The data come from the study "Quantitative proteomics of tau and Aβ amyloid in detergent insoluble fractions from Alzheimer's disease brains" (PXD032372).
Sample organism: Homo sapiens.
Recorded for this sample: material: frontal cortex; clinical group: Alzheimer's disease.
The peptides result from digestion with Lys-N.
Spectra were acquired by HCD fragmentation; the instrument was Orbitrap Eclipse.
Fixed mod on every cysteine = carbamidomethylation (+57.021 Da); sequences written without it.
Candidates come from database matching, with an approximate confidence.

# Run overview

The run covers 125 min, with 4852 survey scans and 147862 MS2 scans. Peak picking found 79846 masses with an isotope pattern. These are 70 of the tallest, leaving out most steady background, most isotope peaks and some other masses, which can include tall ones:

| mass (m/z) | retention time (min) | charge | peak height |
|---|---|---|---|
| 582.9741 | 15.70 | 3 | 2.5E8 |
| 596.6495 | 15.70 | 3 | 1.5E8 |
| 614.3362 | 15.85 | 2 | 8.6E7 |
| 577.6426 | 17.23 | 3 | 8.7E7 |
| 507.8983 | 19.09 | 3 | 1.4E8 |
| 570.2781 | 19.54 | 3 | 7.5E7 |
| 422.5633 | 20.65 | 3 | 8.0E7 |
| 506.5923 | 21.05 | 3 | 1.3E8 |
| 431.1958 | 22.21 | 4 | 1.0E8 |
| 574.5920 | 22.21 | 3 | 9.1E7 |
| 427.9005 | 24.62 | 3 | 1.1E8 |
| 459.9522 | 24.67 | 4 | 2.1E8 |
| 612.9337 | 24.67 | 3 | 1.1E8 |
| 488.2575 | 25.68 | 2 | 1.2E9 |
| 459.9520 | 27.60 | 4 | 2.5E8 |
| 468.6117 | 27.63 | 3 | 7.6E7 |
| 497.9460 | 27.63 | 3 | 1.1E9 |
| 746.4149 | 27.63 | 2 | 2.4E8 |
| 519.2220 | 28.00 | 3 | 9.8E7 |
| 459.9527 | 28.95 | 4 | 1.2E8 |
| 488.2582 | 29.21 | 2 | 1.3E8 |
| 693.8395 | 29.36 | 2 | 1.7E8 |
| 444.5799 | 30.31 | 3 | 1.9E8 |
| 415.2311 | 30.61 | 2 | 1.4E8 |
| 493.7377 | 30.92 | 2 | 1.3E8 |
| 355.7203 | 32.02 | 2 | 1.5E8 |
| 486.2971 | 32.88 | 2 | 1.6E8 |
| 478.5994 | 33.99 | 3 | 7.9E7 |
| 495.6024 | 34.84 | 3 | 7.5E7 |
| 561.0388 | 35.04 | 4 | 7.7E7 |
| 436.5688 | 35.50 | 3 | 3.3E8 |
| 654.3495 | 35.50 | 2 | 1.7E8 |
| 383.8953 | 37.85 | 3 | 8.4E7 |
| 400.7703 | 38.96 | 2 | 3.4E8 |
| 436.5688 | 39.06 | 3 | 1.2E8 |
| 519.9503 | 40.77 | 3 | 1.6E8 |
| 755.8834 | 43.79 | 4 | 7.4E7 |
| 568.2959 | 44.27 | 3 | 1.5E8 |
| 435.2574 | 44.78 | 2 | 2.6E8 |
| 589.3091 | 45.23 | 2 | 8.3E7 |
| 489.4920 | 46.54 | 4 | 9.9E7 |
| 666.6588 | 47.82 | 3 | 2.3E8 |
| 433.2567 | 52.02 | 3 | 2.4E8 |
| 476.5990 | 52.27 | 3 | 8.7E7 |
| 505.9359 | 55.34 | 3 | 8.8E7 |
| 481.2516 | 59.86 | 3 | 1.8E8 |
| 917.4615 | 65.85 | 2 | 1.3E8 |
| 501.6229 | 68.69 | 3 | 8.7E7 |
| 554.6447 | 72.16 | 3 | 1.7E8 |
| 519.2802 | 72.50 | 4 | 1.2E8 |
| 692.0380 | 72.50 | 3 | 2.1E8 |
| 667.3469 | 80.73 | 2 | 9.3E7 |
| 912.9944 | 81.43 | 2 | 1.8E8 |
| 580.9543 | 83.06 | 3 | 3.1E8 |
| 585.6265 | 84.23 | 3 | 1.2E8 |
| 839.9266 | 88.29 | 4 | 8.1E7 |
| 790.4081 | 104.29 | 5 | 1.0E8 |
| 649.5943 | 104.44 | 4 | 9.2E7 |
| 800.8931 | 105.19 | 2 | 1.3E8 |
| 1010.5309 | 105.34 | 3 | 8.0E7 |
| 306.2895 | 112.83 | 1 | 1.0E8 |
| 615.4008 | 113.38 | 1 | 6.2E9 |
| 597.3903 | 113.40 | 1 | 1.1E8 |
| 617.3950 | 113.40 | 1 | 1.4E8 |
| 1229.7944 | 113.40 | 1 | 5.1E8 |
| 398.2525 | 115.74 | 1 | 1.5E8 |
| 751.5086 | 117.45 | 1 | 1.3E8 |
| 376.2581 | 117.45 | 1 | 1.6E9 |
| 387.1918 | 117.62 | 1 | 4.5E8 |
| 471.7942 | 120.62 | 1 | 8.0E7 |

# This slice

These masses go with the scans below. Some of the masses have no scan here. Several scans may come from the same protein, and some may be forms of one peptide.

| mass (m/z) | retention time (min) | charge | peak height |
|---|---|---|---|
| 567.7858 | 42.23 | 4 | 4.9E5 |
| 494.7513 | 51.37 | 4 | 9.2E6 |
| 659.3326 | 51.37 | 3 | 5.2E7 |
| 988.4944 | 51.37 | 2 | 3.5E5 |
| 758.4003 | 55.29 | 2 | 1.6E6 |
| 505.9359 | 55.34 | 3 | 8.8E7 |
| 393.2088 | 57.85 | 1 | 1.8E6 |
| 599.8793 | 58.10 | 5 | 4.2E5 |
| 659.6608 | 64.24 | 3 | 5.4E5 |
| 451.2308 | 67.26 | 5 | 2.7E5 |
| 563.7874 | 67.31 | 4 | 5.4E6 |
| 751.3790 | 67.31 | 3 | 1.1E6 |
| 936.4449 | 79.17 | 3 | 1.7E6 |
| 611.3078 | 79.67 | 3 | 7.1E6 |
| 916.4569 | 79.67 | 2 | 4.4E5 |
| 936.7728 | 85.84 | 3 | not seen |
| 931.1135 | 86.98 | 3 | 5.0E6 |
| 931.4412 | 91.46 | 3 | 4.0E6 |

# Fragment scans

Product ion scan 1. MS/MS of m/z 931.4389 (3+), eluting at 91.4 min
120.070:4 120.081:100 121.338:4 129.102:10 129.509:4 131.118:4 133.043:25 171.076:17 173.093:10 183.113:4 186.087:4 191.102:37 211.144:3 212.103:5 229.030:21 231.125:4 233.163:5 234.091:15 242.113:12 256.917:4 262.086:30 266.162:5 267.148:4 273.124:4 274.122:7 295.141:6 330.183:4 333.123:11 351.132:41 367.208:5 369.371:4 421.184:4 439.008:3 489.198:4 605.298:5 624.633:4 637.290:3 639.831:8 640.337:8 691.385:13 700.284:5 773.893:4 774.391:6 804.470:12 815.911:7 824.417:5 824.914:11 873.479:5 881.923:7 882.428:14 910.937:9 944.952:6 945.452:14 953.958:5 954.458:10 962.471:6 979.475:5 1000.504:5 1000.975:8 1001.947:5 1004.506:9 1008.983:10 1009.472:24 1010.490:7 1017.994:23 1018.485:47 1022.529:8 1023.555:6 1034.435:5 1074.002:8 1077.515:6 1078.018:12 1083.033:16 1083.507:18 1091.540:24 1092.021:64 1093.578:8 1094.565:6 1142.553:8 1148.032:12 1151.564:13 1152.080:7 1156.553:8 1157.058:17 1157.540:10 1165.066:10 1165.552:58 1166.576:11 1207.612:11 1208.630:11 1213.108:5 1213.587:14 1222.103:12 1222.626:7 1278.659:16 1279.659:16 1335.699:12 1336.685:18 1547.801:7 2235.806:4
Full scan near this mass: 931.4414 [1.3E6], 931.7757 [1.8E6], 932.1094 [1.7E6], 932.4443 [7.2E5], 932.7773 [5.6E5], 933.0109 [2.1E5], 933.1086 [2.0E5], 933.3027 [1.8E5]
Best candidate: KHTGPGILSMANAGPNTN(+0.98)GSQFFICTA (confidence 0.90); else KHTGPGILSMANAGPN(+0.98)TNGSQFFICTA (confidence 0.05)
Localization is not certain.
Protein: Peptidyl-prolyl cis-trans isomerase A (PPIA, P62937)
Fragment annotation (first sequence): 120.081 is immonium F; 133.043 is immonium C(cam); 173.093 is y2-H2O; 191.102 is y2; 212.103 is int(GPG); 266.162 is b2; 333.123 is y3-H2O; 351.132 is y3; 367.208 is b3; 639.831 is b13++; 640.337 is b13++ M+1; 691.385 is b7; 773.893 is b16++; 774.391 is b16++ M+1; 804.470 is b8; 815.911 is b17-NH3++; 824.417 is b17++; 873.479 is b9-H2O; 881.923 is b18++; 882.428 is b18++ M+1; 944.952 is b20-H2O++; 945.452 is b20-NH3++; 953.958 is b20++; 954.458 is b20++ M+1; 1008.983 is b21-H2O++; 1009.472 is b21-NH3++; 1017.994 is b21++; 1022.529 is b10; 1091.540 is b22++; 1093.578 is b11; 1156.553 is b23-NH3++; 1157.058 is b23-NH3++ M+1; 1165.066 is b23++; 1207.612 is b12; 1278.659 is b13; 1279.659 is b13 M+1; 1335.699 is b14

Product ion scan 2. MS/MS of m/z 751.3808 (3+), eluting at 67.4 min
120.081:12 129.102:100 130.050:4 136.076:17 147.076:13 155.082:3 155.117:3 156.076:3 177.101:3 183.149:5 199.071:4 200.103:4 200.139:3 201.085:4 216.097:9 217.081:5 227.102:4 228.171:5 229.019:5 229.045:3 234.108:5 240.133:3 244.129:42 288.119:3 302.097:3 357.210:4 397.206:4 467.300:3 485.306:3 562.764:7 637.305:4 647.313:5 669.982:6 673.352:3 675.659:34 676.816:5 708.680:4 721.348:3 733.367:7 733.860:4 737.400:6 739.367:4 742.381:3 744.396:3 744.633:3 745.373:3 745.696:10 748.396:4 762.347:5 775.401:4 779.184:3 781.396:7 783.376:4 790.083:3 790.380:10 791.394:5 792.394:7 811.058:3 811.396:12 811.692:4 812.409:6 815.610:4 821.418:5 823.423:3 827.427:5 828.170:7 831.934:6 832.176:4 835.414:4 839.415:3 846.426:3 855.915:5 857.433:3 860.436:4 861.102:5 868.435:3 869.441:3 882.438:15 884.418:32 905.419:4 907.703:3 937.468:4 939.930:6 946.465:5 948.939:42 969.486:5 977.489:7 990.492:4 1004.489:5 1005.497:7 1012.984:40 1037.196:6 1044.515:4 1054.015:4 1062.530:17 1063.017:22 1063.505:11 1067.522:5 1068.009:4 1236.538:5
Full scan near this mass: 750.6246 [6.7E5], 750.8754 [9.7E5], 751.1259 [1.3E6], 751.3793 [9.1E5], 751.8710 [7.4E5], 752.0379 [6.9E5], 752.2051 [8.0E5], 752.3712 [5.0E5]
Best candidate: KVKEGMNIVEAMERFGSRNG (confidence 0.99)
Protein: Peptidyl-prolyl cis-trans isomerase A (PPIA, P62937)
Fragment annotation: 120.081 is immonium F; 228.171 is b2; 357.210 is int(VKE); 397.206 is y7++; 467.300 is b4-H2O; 485.306 is b4; 562.764 is y10++; 637.305 is y6; 675.659 is y18+++; 676.816 is y12++; 708.680 is y19+++; 721.348 is b13-H2O++; 733.367 is y13++; 745.373 is prec-H2O+++; 745.696 is prec-NH3+++; 775.401 is y7-H2O; 781.396 is y14-H2O++; 790.380 is y14++; 855.915 is y15++; 884.418 is y16++; 905.419 is y8-NH3; 939.930 is y17-H2O++; 948.939 is y17++; 1004.489 is y18-NH3++; 1012.984 is y18++; 1054.015 is y19-NH3++; 1062.530 is y19++; 1236.538 is y11-NH3

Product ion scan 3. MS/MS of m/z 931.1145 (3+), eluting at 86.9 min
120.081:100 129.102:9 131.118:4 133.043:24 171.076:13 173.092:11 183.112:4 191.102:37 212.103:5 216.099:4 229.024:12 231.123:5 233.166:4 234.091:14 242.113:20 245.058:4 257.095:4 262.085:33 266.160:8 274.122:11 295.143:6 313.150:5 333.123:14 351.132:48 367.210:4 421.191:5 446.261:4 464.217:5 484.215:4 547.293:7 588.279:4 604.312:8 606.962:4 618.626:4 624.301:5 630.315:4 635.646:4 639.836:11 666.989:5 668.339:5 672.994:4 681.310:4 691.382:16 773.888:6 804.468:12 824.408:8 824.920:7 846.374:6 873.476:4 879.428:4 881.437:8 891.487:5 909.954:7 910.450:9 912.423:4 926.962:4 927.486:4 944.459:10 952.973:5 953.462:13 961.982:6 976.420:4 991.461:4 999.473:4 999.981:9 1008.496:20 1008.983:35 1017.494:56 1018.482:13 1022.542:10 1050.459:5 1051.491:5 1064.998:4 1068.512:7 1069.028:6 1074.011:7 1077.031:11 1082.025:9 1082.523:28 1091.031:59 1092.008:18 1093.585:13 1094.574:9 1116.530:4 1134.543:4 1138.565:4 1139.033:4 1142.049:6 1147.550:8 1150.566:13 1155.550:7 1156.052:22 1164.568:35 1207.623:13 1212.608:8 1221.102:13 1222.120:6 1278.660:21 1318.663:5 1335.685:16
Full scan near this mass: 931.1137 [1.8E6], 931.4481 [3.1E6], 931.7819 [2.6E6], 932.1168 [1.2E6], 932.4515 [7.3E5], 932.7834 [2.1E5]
Against scan 1, the neutral mass is about 0.97 Da lighter. Shared peaks include that scan's b12, b13, b13++, b14, b16++, b17++, y2 and y3. Shifted by that mass, divided by the ion's charge: that scan's b18++ to 881.437, b20++ to 953.462, b21++ to 1017.494, b22++ to 1091.031, b23++ to 1164.568.
Best candidate: KHTGPGILSMANAGPNTNGSQFFICTA (confidence 0.99)
Protein: Peptidyl-prolyl cis-trans isomerase A (PPIA, P62937)
Fragment annotation: 120.081 is immonium F; 133.043 is immonium C(cam); 173.092 is y2-H2O; 191.102 is y2; 212.103 is int(PN); 216.099 is int(NT); 234.091 is int(CT-CO); 262.085 is int(CT); 266.160 is b2; 274.122 is int(IC); 295.143 is int(FF); 313.150 is int(PNT); 333.123 is y3-H2O; 351.132 is y3; 367.210 is b3; 421.191 is int(FIC); 446.261 is b9++; 464.217 is y4; 484.215 is int(PNTNG); 547.293 is b11++; 604.312 is b12++; 639.836 is b13++; 668.339 is b14++; 691.382 is b7; 773.888 is b16++; 804.468 is b8; 824.408 is b17++; 881.437 is b18++; 891.487 is b9; 909.954 is b19++; 910.450 is b19++ M+1; 944.459 is b20-H2O++; 953.462 is b20++; 1008.496 is b21-H2O++; 1008.983 is b21-NH3++; 1017.494 is b21++; 1022.542 is b10; 1082.025 is b22-H2O++; 1082.523 is b22-NH3++; 1091.031 is b22++; 1093.585 is b11; 1155.550 is b23-H2O++; 1156.052 is b23-NH3++; 1164.568 is b23++; 1207.623 is b12; 1212.608 is b24-NH3++; 1221.102 is b24++; 1278.660 is b13; 1318.663 is b14-NH3; 1335.685 is b14

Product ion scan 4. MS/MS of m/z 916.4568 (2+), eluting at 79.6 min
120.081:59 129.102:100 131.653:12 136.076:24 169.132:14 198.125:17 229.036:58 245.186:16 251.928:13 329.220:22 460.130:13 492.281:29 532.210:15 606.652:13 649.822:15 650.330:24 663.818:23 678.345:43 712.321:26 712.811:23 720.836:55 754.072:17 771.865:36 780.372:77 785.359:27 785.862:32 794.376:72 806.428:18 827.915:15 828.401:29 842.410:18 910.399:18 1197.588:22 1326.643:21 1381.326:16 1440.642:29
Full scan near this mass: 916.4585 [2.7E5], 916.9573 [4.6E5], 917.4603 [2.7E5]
Best candidate: KSIYGEKFEDENFIL (confidence 0.99)
Protein: Peptidyl-prolyl cis-trans isomerase A (PPIA, P62937)
Fragment annotation: 120.081 is immonium F; 136.076 is immonium Y; 198.125 is b2-H2O; 245.186 is y2; 329.220 is b3; 492.281 is b4; 663.818 is b11++; 678.345 is b6; 712.321 is b12-NH3++; 720.836 is b12++; 785.359 is b13-H2O++; 785.862 is b13-NH3++; 794.376 is b13++; 806.428 is b7; 842.410 is b14-NH3++; 1197.588 is b10; 1326.643 is b11; 1440.642 is b12

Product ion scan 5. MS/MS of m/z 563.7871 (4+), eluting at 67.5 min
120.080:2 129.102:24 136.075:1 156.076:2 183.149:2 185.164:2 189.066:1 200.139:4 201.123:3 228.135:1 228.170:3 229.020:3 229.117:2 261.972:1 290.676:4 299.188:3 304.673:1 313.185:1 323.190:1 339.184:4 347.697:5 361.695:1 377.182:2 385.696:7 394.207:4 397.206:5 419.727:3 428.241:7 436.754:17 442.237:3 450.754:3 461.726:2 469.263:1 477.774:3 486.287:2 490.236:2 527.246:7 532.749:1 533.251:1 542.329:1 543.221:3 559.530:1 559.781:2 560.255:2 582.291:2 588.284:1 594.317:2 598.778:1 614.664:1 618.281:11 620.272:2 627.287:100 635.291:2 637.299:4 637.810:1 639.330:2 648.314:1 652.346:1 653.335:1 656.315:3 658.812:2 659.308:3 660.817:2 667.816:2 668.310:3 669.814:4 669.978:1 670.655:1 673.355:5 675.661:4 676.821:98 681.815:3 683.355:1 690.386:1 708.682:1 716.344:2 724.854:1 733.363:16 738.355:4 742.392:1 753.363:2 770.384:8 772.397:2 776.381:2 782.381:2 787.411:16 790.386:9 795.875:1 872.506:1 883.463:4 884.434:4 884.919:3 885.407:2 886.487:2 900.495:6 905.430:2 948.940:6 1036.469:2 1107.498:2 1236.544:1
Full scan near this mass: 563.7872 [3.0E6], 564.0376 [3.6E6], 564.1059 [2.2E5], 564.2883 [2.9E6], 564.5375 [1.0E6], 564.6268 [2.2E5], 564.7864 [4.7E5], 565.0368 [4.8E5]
Same neutral mass as scan 2, in a different charge state and at about the same time. The peaks in common include scan 2's y6, y7++, y12++, y13++, y14++, y17++, y18+++ and y19+++.
Best candidate: KVKEGMNIVEAMERFGSRNG (confidence 0.99)
Protein: Peptidyl-prolyl cis-trans isomerase A (PPIA, P62937)
Fragment annotation: 120.080 is immonium F; 200.139 is int(NI-CO); 201.123 is int(VE-CO); 228.135 is int(NI); 228.170 is b2; 229.117 is int(VE); 385.696 is b7-NH3++; 394.207 is b7++; 397.206 is y7++; 442.237 is b8-NH3++; 450.754 is b8++; 461.726 is y8++; 490.236 is y5; 527.246 is y9++; 542.329 is b5; 559.530 is prec-NH3++++; 559.781 is prec-NH3++++ M+1; 618.281 is y11-H2O++; 620.272 is y6-NH3; 627.287 is y11++; 637.299 is y6; 667.816 is y12-H2O++; 668.310 is y12-NH3++; 675.661 is y18+++; 676.821 is y12++; 708.682 is y19+++; 724.854 is y13-NH3++; 733.363 is y13++; 770.384 is b7-NH3; 776.381 is y7-NH3; 787.411 is b7; 790.386 is y14++; 872.506 is a8; 883.463 is b8-NH3; 900.495 is b8; 905.430 is y8-NH3; 948.940 is y17++; 1036.469 is y9-NH3; 1107.498 is y10-NH3; 1236.544 is y11-NH3

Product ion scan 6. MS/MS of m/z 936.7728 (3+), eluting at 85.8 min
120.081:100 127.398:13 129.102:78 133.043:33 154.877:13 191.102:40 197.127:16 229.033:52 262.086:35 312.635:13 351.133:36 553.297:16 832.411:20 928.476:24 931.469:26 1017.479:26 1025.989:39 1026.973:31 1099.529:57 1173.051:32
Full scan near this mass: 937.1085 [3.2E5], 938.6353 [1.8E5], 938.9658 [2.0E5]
Best candidate: KHTGPGILSM(+15.99)ANAGPNTN(+0.98)GSQFFICTA (confidence 0.45)
Protein: Peptidyl-prolyl cis-trans isomerase A (PPIA, P62937), if the peptide is right
Fragment annotation: 120.081 is immonium F; 133.043 is immonium C(cam); 191.102 is y2; 262.086 is int(CT); 351.133 is y3; 832.411 is b17++; 1017.479 is b21-NH3++; 1025.989 is b21++; 1099.529 is b22++; 1173.051 is b23++

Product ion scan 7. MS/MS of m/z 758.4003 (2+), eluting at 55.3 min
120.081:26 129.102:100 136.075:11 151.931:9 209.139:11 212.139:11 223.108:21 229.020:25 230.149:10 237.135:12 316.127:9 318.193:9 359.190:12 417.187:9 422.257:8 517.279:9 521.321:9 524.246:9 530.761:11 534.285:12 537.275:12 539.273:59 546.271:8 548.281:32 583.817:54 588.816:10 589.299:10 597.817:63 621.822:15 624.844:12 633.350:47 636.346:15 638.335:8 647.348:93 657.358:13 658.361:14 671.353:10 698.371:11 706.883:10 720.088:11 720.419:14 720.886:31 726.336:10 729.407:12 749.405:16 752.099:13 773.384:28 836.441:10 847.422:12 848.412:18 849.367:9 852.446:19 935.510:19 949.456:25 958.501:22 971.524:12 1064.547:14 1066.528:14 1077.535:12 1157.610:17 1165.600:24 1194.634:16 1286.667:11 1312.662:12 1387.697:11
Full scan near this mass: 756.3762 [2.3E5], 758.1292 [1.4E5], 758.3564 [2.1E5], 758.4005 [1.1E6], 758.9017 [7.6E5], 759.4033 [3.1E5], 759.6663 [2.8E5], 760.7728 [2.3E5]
Best candidate: KTEWLDGKHVVFG (confidence 0.99)
Protein: Peptidyl-prolyl cis-trans isomerase A (PPIA, P62937)
Fragment annotation: 120.081 is immonium F; 209.139 is int(HV-CO); 212.139 is b2-H2O; 223.108 is y2; 230.149 is b2; 237.135 is int(HV); 316.127 is int(EW); 359.190 is b3; 539.273 is b9-H2O++; 548.281 is b9++; 588.816 is b10-H2O++; 589.299 is b10-NH3++; 597.817 is b10++; 638.335 is b11-H2O++; 647.348 is b11++; 658.361 is b5; 720.886 is b12++; 749.405 is prec-H2O++; 773.384 is b6; 958.501 is b8; 971.524 is y9; 1077.535 is b9-H2O; 1157.610 is y10; 1194.634 is b10; 1286.667 is y11; 1387.697 is y12

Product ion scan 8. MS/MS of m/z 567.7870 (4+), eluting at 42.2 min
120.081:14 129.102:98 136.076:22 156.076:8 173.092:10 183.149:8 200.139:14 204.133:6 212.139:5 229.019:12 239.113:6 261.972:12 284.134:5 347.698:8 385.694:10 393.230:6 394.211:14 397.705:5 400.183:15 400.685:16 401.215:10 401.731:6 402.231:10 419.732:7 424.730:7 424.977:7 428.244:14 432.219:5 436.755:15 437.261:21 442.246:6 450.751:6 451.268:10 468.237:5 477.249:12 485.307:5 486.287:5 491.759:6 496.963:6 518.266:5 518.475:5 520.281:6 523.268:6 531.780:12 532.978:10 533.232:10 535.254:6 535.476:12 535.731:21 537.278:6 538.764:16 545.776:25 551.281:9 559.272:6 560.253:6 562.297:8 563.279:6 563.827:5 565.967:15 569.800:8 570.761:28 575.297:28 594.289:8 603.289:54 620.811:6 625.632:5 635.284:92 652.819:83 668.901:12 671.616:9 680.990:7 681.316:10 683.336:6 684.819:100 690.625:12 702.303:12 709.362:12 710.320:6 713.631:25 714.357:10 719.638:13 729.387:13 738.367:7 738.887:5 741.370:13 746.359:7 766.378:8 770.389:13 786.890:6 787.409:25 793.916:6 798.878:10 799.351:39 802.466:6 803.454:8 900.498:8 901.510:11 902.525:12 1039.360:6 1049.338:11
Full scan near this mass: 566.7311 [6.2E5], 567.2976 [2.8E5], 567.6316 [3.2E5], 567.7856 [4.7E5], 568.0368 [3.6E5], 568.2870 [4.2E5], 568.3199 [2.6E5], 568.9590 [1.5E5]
Compared with scan 2, the neutral mass is about 16.00 Da heavier. Shared peaks include that scan's b4. Shifted by that mass, divided by the ion's charge: scan 2's y10++ to 570.761, y12++ to 684.819, y13++ to 741.370, y18+++ to 680.990.
Best candidate: KVKEGMNIVEAM(+15.99)ERFGSRNG (confidence 0.90)
Protein: Peptidyl-prolyl cis-trans isomerase A (PPIA, P62937)
Fragment annotation: 120.081 is immonium F; 385.694 is b7-NH3++; 394.211 is b7++; 442.246 is b8-NH3++; 450.751 is b8++; 485.307 is b4; 535.254 is y9++; 538.764 is y10-CH4SO++; 563.279 is prec-H2O++++; 570.761 is y10++; 603.289 is y11-CH4SO++; 635.284 is y11++; 652.819 is y12-CH4SO++; 680.990 is y18+++; 684.819 is y12++; 709.362 is y13-CH4SO++; 738.367 is b13++; 741.370 is y13++; 770.389 is b7-NH3; 787.409 is b7; 900.498 is b8

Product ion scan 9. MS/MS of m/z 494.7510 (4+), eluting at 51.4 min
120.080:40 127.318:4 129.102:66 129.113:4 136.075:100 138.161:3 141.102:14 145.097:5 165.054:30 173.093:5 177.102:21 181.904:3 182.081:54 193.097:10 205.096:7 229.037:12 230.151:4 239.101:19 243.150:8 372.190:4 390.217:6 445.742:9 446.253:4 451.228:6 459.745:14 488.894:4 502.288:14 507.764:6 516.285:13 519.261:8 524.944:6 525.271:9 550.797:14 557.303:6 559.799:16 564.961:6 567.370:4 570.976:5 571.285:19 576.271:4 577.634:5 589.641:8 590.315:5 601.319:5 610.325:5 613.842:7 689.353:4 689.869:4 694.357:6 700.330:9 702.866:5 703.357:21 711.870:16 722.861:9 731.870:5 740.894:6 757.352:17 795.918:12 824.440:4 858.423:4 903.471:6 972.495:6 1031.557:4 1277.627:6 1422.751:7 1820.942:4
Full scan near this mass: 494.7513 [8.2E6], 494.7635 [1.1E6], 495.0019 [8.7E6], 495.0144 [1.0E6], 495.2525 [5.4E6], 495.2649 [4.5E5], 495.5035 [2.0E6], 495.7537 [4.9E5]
Best candidate: KTAENFRALSTGEKGFGY (confidence 0.99)
Protein: Peptidyl-prolyl cis-trans isomerase A (PPIA, P62937)
Fragment annotation: 120.080 is immonium F; 129.113 is immonium R; 136.075 is immonium Y; 145.097 is int(TA-CO); 173.093 is int(TA); 177.102 is int(GF-CO); 182.081 is y1; 205.096 is int(GF); 230.151 is b2; 239.101 is y2; 372.190 is int(GEKG); 451.228 is b8-NH3++; 459.745 is b8++; 507.764 is b9-NH3++; 516.285 is b9++; 550.797 is b10-H2O++; 559.799 is b10++; 571.285 is y5; 601.319 is b11-H2O++; 610.325 is b11++; 694.357 is b13-H2O++; 700.330 is y6; 703.357 is b13++; 757.352 is y7; 795.918 is b15++; 1031.557 is b9

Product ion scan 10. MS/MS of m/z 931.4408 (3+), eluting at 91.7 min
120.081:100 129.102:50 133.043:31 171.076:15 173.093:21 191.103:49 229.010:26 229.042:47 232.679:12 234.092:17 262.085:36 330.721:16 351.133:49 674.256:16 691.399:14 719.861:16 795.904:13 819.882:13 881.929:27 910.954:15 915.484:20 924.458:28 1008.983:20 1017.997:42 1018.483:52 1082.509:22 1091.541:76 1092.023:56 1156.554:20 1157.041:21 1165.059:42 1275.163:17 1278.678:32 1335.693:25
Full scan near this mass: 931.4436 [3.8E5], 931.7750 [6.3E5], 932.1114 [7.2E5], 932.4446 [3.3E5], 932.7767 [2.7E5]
Same precursor as scan 1 and at about the same time. The peaks in common include scan 1's b13, b14, b18++, b21++, b22++, b23++, y2 and y3.
Best candidate: KHTGPGILSMANAGPNTN(+0.98)GSQFFICTA (confidence 0.70); else KHTGPGILSMANAGPN(+0.98)TNGSQFFICTA (confidence 0.15)
Localization is not certain.
Protein: Peptidyl-prolyl cis-trans isomerase A (PPIA, P62937)
Fragment annotation (first sequence): 120.081 is immonium F; 133.043 is immonium C(cam); 173.093 is y2-H2O; 191.103 is y2; 234.092 is int(CT-CO); 262.085 is int(CT); 351.133 is y3; 691.399 is b7; 881.929 is b18++; 1008.983 is b21-H2O++; 1017.997 is b21++; 1082.509 is b22-H2O++; 1091.541 is b22++; 1156.554 is b23-NH3++; 1165.059 is b23++; 1278.678 is b13; 1335.693 is b14

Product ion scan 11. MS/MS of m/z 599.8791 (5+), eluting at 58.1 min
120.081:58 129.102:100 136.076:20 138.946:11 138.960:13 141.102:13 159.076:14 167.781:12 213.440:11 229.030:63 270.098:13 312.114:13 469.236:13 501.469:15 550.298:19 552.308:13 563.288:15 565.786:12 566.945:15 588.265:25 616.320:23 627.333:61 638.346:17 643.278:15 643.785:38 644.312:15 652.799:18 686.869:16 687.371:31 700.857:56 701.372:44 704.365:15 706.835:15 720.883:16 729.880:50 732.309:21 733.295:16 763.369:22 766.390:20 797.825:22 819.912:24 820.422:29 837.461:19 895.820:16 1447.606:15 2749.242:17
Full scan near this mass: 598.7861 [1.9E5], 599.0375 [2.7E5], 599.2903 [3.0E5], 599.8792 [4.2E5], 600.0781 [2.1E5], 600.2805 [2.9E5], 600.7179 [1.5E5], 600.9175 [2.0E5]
Best candidate: KGSCFHRIIPGFMCQGGDFTRHNGTGG as its M+1 isotope (confidence 0.60)
Protein: Peptidyl-prolyl cis-trans isomerase A (PPIA, P62937), if the peptide is right
Fragment annotation: 120.081 is immonium F; 550.298 is b9++; 588.265 is y12++; 627.333 is b11++; 643.785 is y13-NH3++; 732.309 is y14++; 766.390 is b13++; 797.825 is y15++

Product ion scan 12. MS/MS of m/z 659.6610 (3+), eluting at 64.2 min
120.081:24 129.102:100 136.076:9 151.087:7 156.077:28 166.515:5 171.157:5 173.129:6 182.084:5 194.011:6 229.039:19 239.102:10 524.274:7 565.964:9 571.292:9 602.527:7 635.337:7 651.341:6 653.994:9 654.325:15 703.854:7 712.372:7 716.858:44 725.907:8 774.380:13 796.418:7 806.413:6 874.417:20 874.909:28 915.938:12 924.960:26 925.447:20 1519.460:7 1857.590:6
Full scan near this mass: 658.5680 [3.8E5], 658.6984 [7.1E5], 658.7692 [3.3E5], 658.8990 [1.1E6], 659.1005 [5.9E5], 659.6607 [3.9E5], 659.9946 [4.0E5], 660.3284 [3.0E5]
Relative to scan 9, the neutral mass is about 0.99 Da heavier. Shared peaks include that scan's y1, y2 and y5. Moved by the same mass, divided by the ion's charge: scan 9's b13++ to 703.854, b15++ to 796.418.
Best candidate: KTAEN(+0.98)FRALSTGEKGFGY (confidence 0.85)
Protein: Peptidyl-prolyl cis-trans isomerase A (PPIA, P62937)
Fragment annotation: 120.081 is immonium F; 136.076 is immonium Y; 182.084 is y1; 239.102 is y2; 571.292 is y5; 653.994 is prec-NH3+++; 654.325 is prec-NH3+++ M+1; 703.854 is b13++; 716.858 is y13++; 774.380 is y14++; 796.418 is b15++; 874.417 is y16++; 915.938 is y17-H2O++; 924.960 is y17++

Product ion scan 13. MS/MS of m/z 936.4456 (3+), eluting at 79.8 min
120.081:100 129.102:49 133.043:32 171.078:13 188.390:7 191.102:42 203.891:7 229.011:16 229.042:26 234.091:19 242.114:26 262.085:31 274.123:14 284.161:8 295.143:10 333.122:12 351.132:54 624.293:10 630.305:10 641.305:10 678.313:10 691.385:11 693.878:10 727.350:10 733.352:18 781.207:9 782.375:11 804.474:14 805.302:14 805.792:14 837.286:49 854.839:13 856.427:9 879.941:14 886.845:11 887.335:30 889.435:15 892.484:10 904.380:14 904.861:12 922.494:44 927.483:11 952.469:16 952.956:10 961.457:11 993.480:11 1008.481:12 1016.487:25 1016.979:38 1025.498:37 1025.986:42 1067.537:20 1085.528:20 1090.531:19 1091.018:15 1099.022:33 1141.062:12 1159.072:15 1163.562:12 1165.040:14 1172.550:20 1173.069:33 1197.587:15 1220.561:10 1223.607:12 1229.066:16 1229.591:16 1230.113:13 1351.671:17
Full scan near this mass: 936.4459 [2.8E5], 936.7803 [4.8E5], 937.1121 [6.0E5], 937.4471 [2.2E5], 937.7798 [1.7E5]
Against scan 3, the neutral mass is about 15.99 Da heavier. Shared peaks include scan 3's b7, b8, y2 and y3. Moved by the same mass, divided by the ion's charge: that scan's b12 to 1223.607, b14 to 1351.671, b18++ to 889.435, b20++ to 961.457, b21++ to 1025.498.
Best candidate: KHTGPGILSM(+15.99)ANAGPNTNGSQFFICTA (confidence 0.90)
Protein: Peptidyl-prolyl cis-trans isomerase A (PPIA, P62937)
Fragment annotation: 120.081 is immonium F; 133.043 is immonium C(cam); 191.102 is y2; 333.122 is y3-H2O; 351.132 is y3; 691.385 is b7; 804.474 is b8; 889.435 is b18++; 952.956 is b20-NH3++; 961.457 is b20++; 1016.487 is b21-H2O++; 1016.979 is b21-NH3++; 1025.498 is b21++; 1099.022 is b22++; 1163.562 is b23-H2O++; 1172.550 is b23++; 1223.607 is b12; 1351.671 is b14

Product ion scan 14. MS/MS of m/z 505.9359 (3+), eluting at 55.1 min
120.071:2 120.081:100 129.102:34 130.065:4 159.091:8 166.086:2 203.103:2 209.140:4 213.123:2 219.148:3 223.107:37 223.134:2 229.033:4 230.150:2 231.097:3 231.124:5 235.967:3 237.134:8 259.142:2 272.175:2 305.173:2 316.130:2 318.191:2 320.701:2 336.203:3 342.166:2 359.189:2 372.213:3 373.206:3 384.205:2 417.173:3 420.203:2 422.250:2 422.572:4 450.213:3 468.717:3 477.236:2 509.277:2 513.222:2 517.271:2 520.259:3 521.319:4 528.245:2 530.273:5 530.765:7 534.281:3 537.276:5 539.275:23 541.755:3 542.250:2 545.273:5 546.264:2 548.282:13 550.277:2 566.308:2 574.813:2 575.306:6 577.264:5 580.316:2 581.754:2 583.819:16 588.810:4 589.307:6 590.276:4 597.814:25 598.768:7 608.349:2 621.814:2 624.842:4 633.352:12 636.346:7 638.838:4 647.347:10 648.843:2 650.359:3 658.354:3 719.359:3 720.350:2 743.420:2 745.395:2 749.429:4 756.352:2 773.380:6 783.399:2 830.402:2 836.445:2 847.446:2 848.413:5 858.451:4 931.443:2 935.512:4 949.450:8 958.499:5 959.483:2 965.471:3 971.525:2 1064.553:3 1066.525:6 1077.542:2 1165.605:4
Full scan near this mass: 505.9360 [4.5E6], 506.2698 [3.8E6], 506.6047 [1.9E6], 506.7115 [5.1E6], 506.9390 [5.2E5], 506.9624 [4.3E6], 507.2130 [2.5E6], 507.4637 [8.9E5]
The same neutral mass as scan 7, at another charge and at about the same time. Recurring here: scan 7's b5, b6, b8, b9++, b10++, b11++, y2 and y9.
Best candidate: KTEWLDGKHVVFG (confidence 0.99)
Protein: Peptidyl-prolyl cis-trans isomerase A (PPIA, P62937)
Fragment annotation: 120.081 is immonium F; 159.091 is immonium W; 203.103 is int(TE-CO); 209.140 is int(HV-CO); 213.123 is b2-NH3; 223.107 is y2; 230.150 is b2; 231.097 is int(TE); 237.134 is int(HV); 316.130 is int(EW); 336.203 is int(HVV); 342.166 is b3-NH3; 359.189 is b3; 372.213 is y7++; 417.173 is int(TEW); 422.250 is int(GKHV); 528.245 is b4-NH3; 539.275 is b9-H2O++; 545.273 is b4; 548.282 is b9++; 588.810 is b10-H2O++; 589.307 is b10-NH3++; 597.814 is b10++; 638.838 is b11-NH3++; 647.347 is b11++; 658.354 is b5; 743.420 is y7; 756.352 is b6-NH3; 773.380 is b6; 830.402 is b7; 858.451 is y8; 958.499 is b8; 971.525 is y9; 1077.542 is b9-H2O

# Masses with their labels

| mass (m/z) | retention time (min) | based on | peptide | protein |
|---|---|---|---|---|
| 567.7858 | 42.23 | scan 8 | KVKEGMNIVEAM(+15.99)ERFGSRNG | PPIA |
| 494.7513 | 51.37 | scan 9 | KTAENFRALSTGEKGFGY | PPIA |
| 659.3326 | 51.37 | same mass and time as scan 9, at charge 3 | KTAENFRALSTGEKGFGY | PPIA |
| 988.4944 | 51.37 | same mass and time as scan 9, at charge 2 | KTAENFRALSTGEKGFGY | PPIA |
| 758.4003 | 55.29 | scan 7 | KTEWLDGKHVVFG | PPIA |
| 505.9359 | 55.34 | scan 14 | KTEWLDGKHVVFG | PPIA |
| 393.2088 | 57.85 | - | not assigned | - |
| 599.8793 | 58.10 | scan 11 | KGSCFHRIIPGFMCQGGDFTRHNGTGG as its M+1 isotope (uncertain) | PPIA, if the peptide is right |
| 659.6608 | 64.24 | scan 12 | KTAEN(+0.98)FRALSTGEKGFGY | PPIA |
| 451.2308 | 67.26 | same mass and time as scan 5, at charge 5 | KVKEGMNIVEAMERFGSRNG | PPIA |
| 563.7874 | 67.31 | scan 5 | KVKEGMNIVEAMERFGSRNG | PPIA |
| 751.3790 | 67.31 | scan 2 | KVKEGMNIVEAMERFGSRNG | PPIA |
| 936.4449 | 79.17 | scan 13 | KHTGPGILSM(+15.99)ANAGPNTNGSQFFICTA | PPIA |
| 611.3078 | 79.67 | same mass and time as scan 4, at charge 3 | KSIYGEKFEDENFIL | PPIA |
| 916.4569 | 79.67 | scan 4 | KSIYGEKFEDENFIL | PPIA |
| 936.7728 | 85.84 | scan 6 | KHTGPGILSM(+15.99)ANAGPNTN(+0.98)GSQFFICTA (only a guess) | PPIA, if the peptide is right |
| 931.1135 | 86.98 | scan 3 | KHTGPGILSMANAGPNTNGSQFFICTA | PPIA |
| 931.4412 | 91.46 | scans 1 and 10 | KHTGPGILSMANAGPNTN(+0.98)GSQFFICTA (site uncertain) | PPIA |

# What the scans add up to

- Scans 1, 2, 3, 4, 5, 7, 8, 9, 10, 12, 13 and 14: 5 peptides of Peptidyl-prolyl cis-trans isomerase A (PPIA, P62937). These scans cover residues 31-48 and 76-150 of its 165 residues. Scans 6 and 11 may belong here too.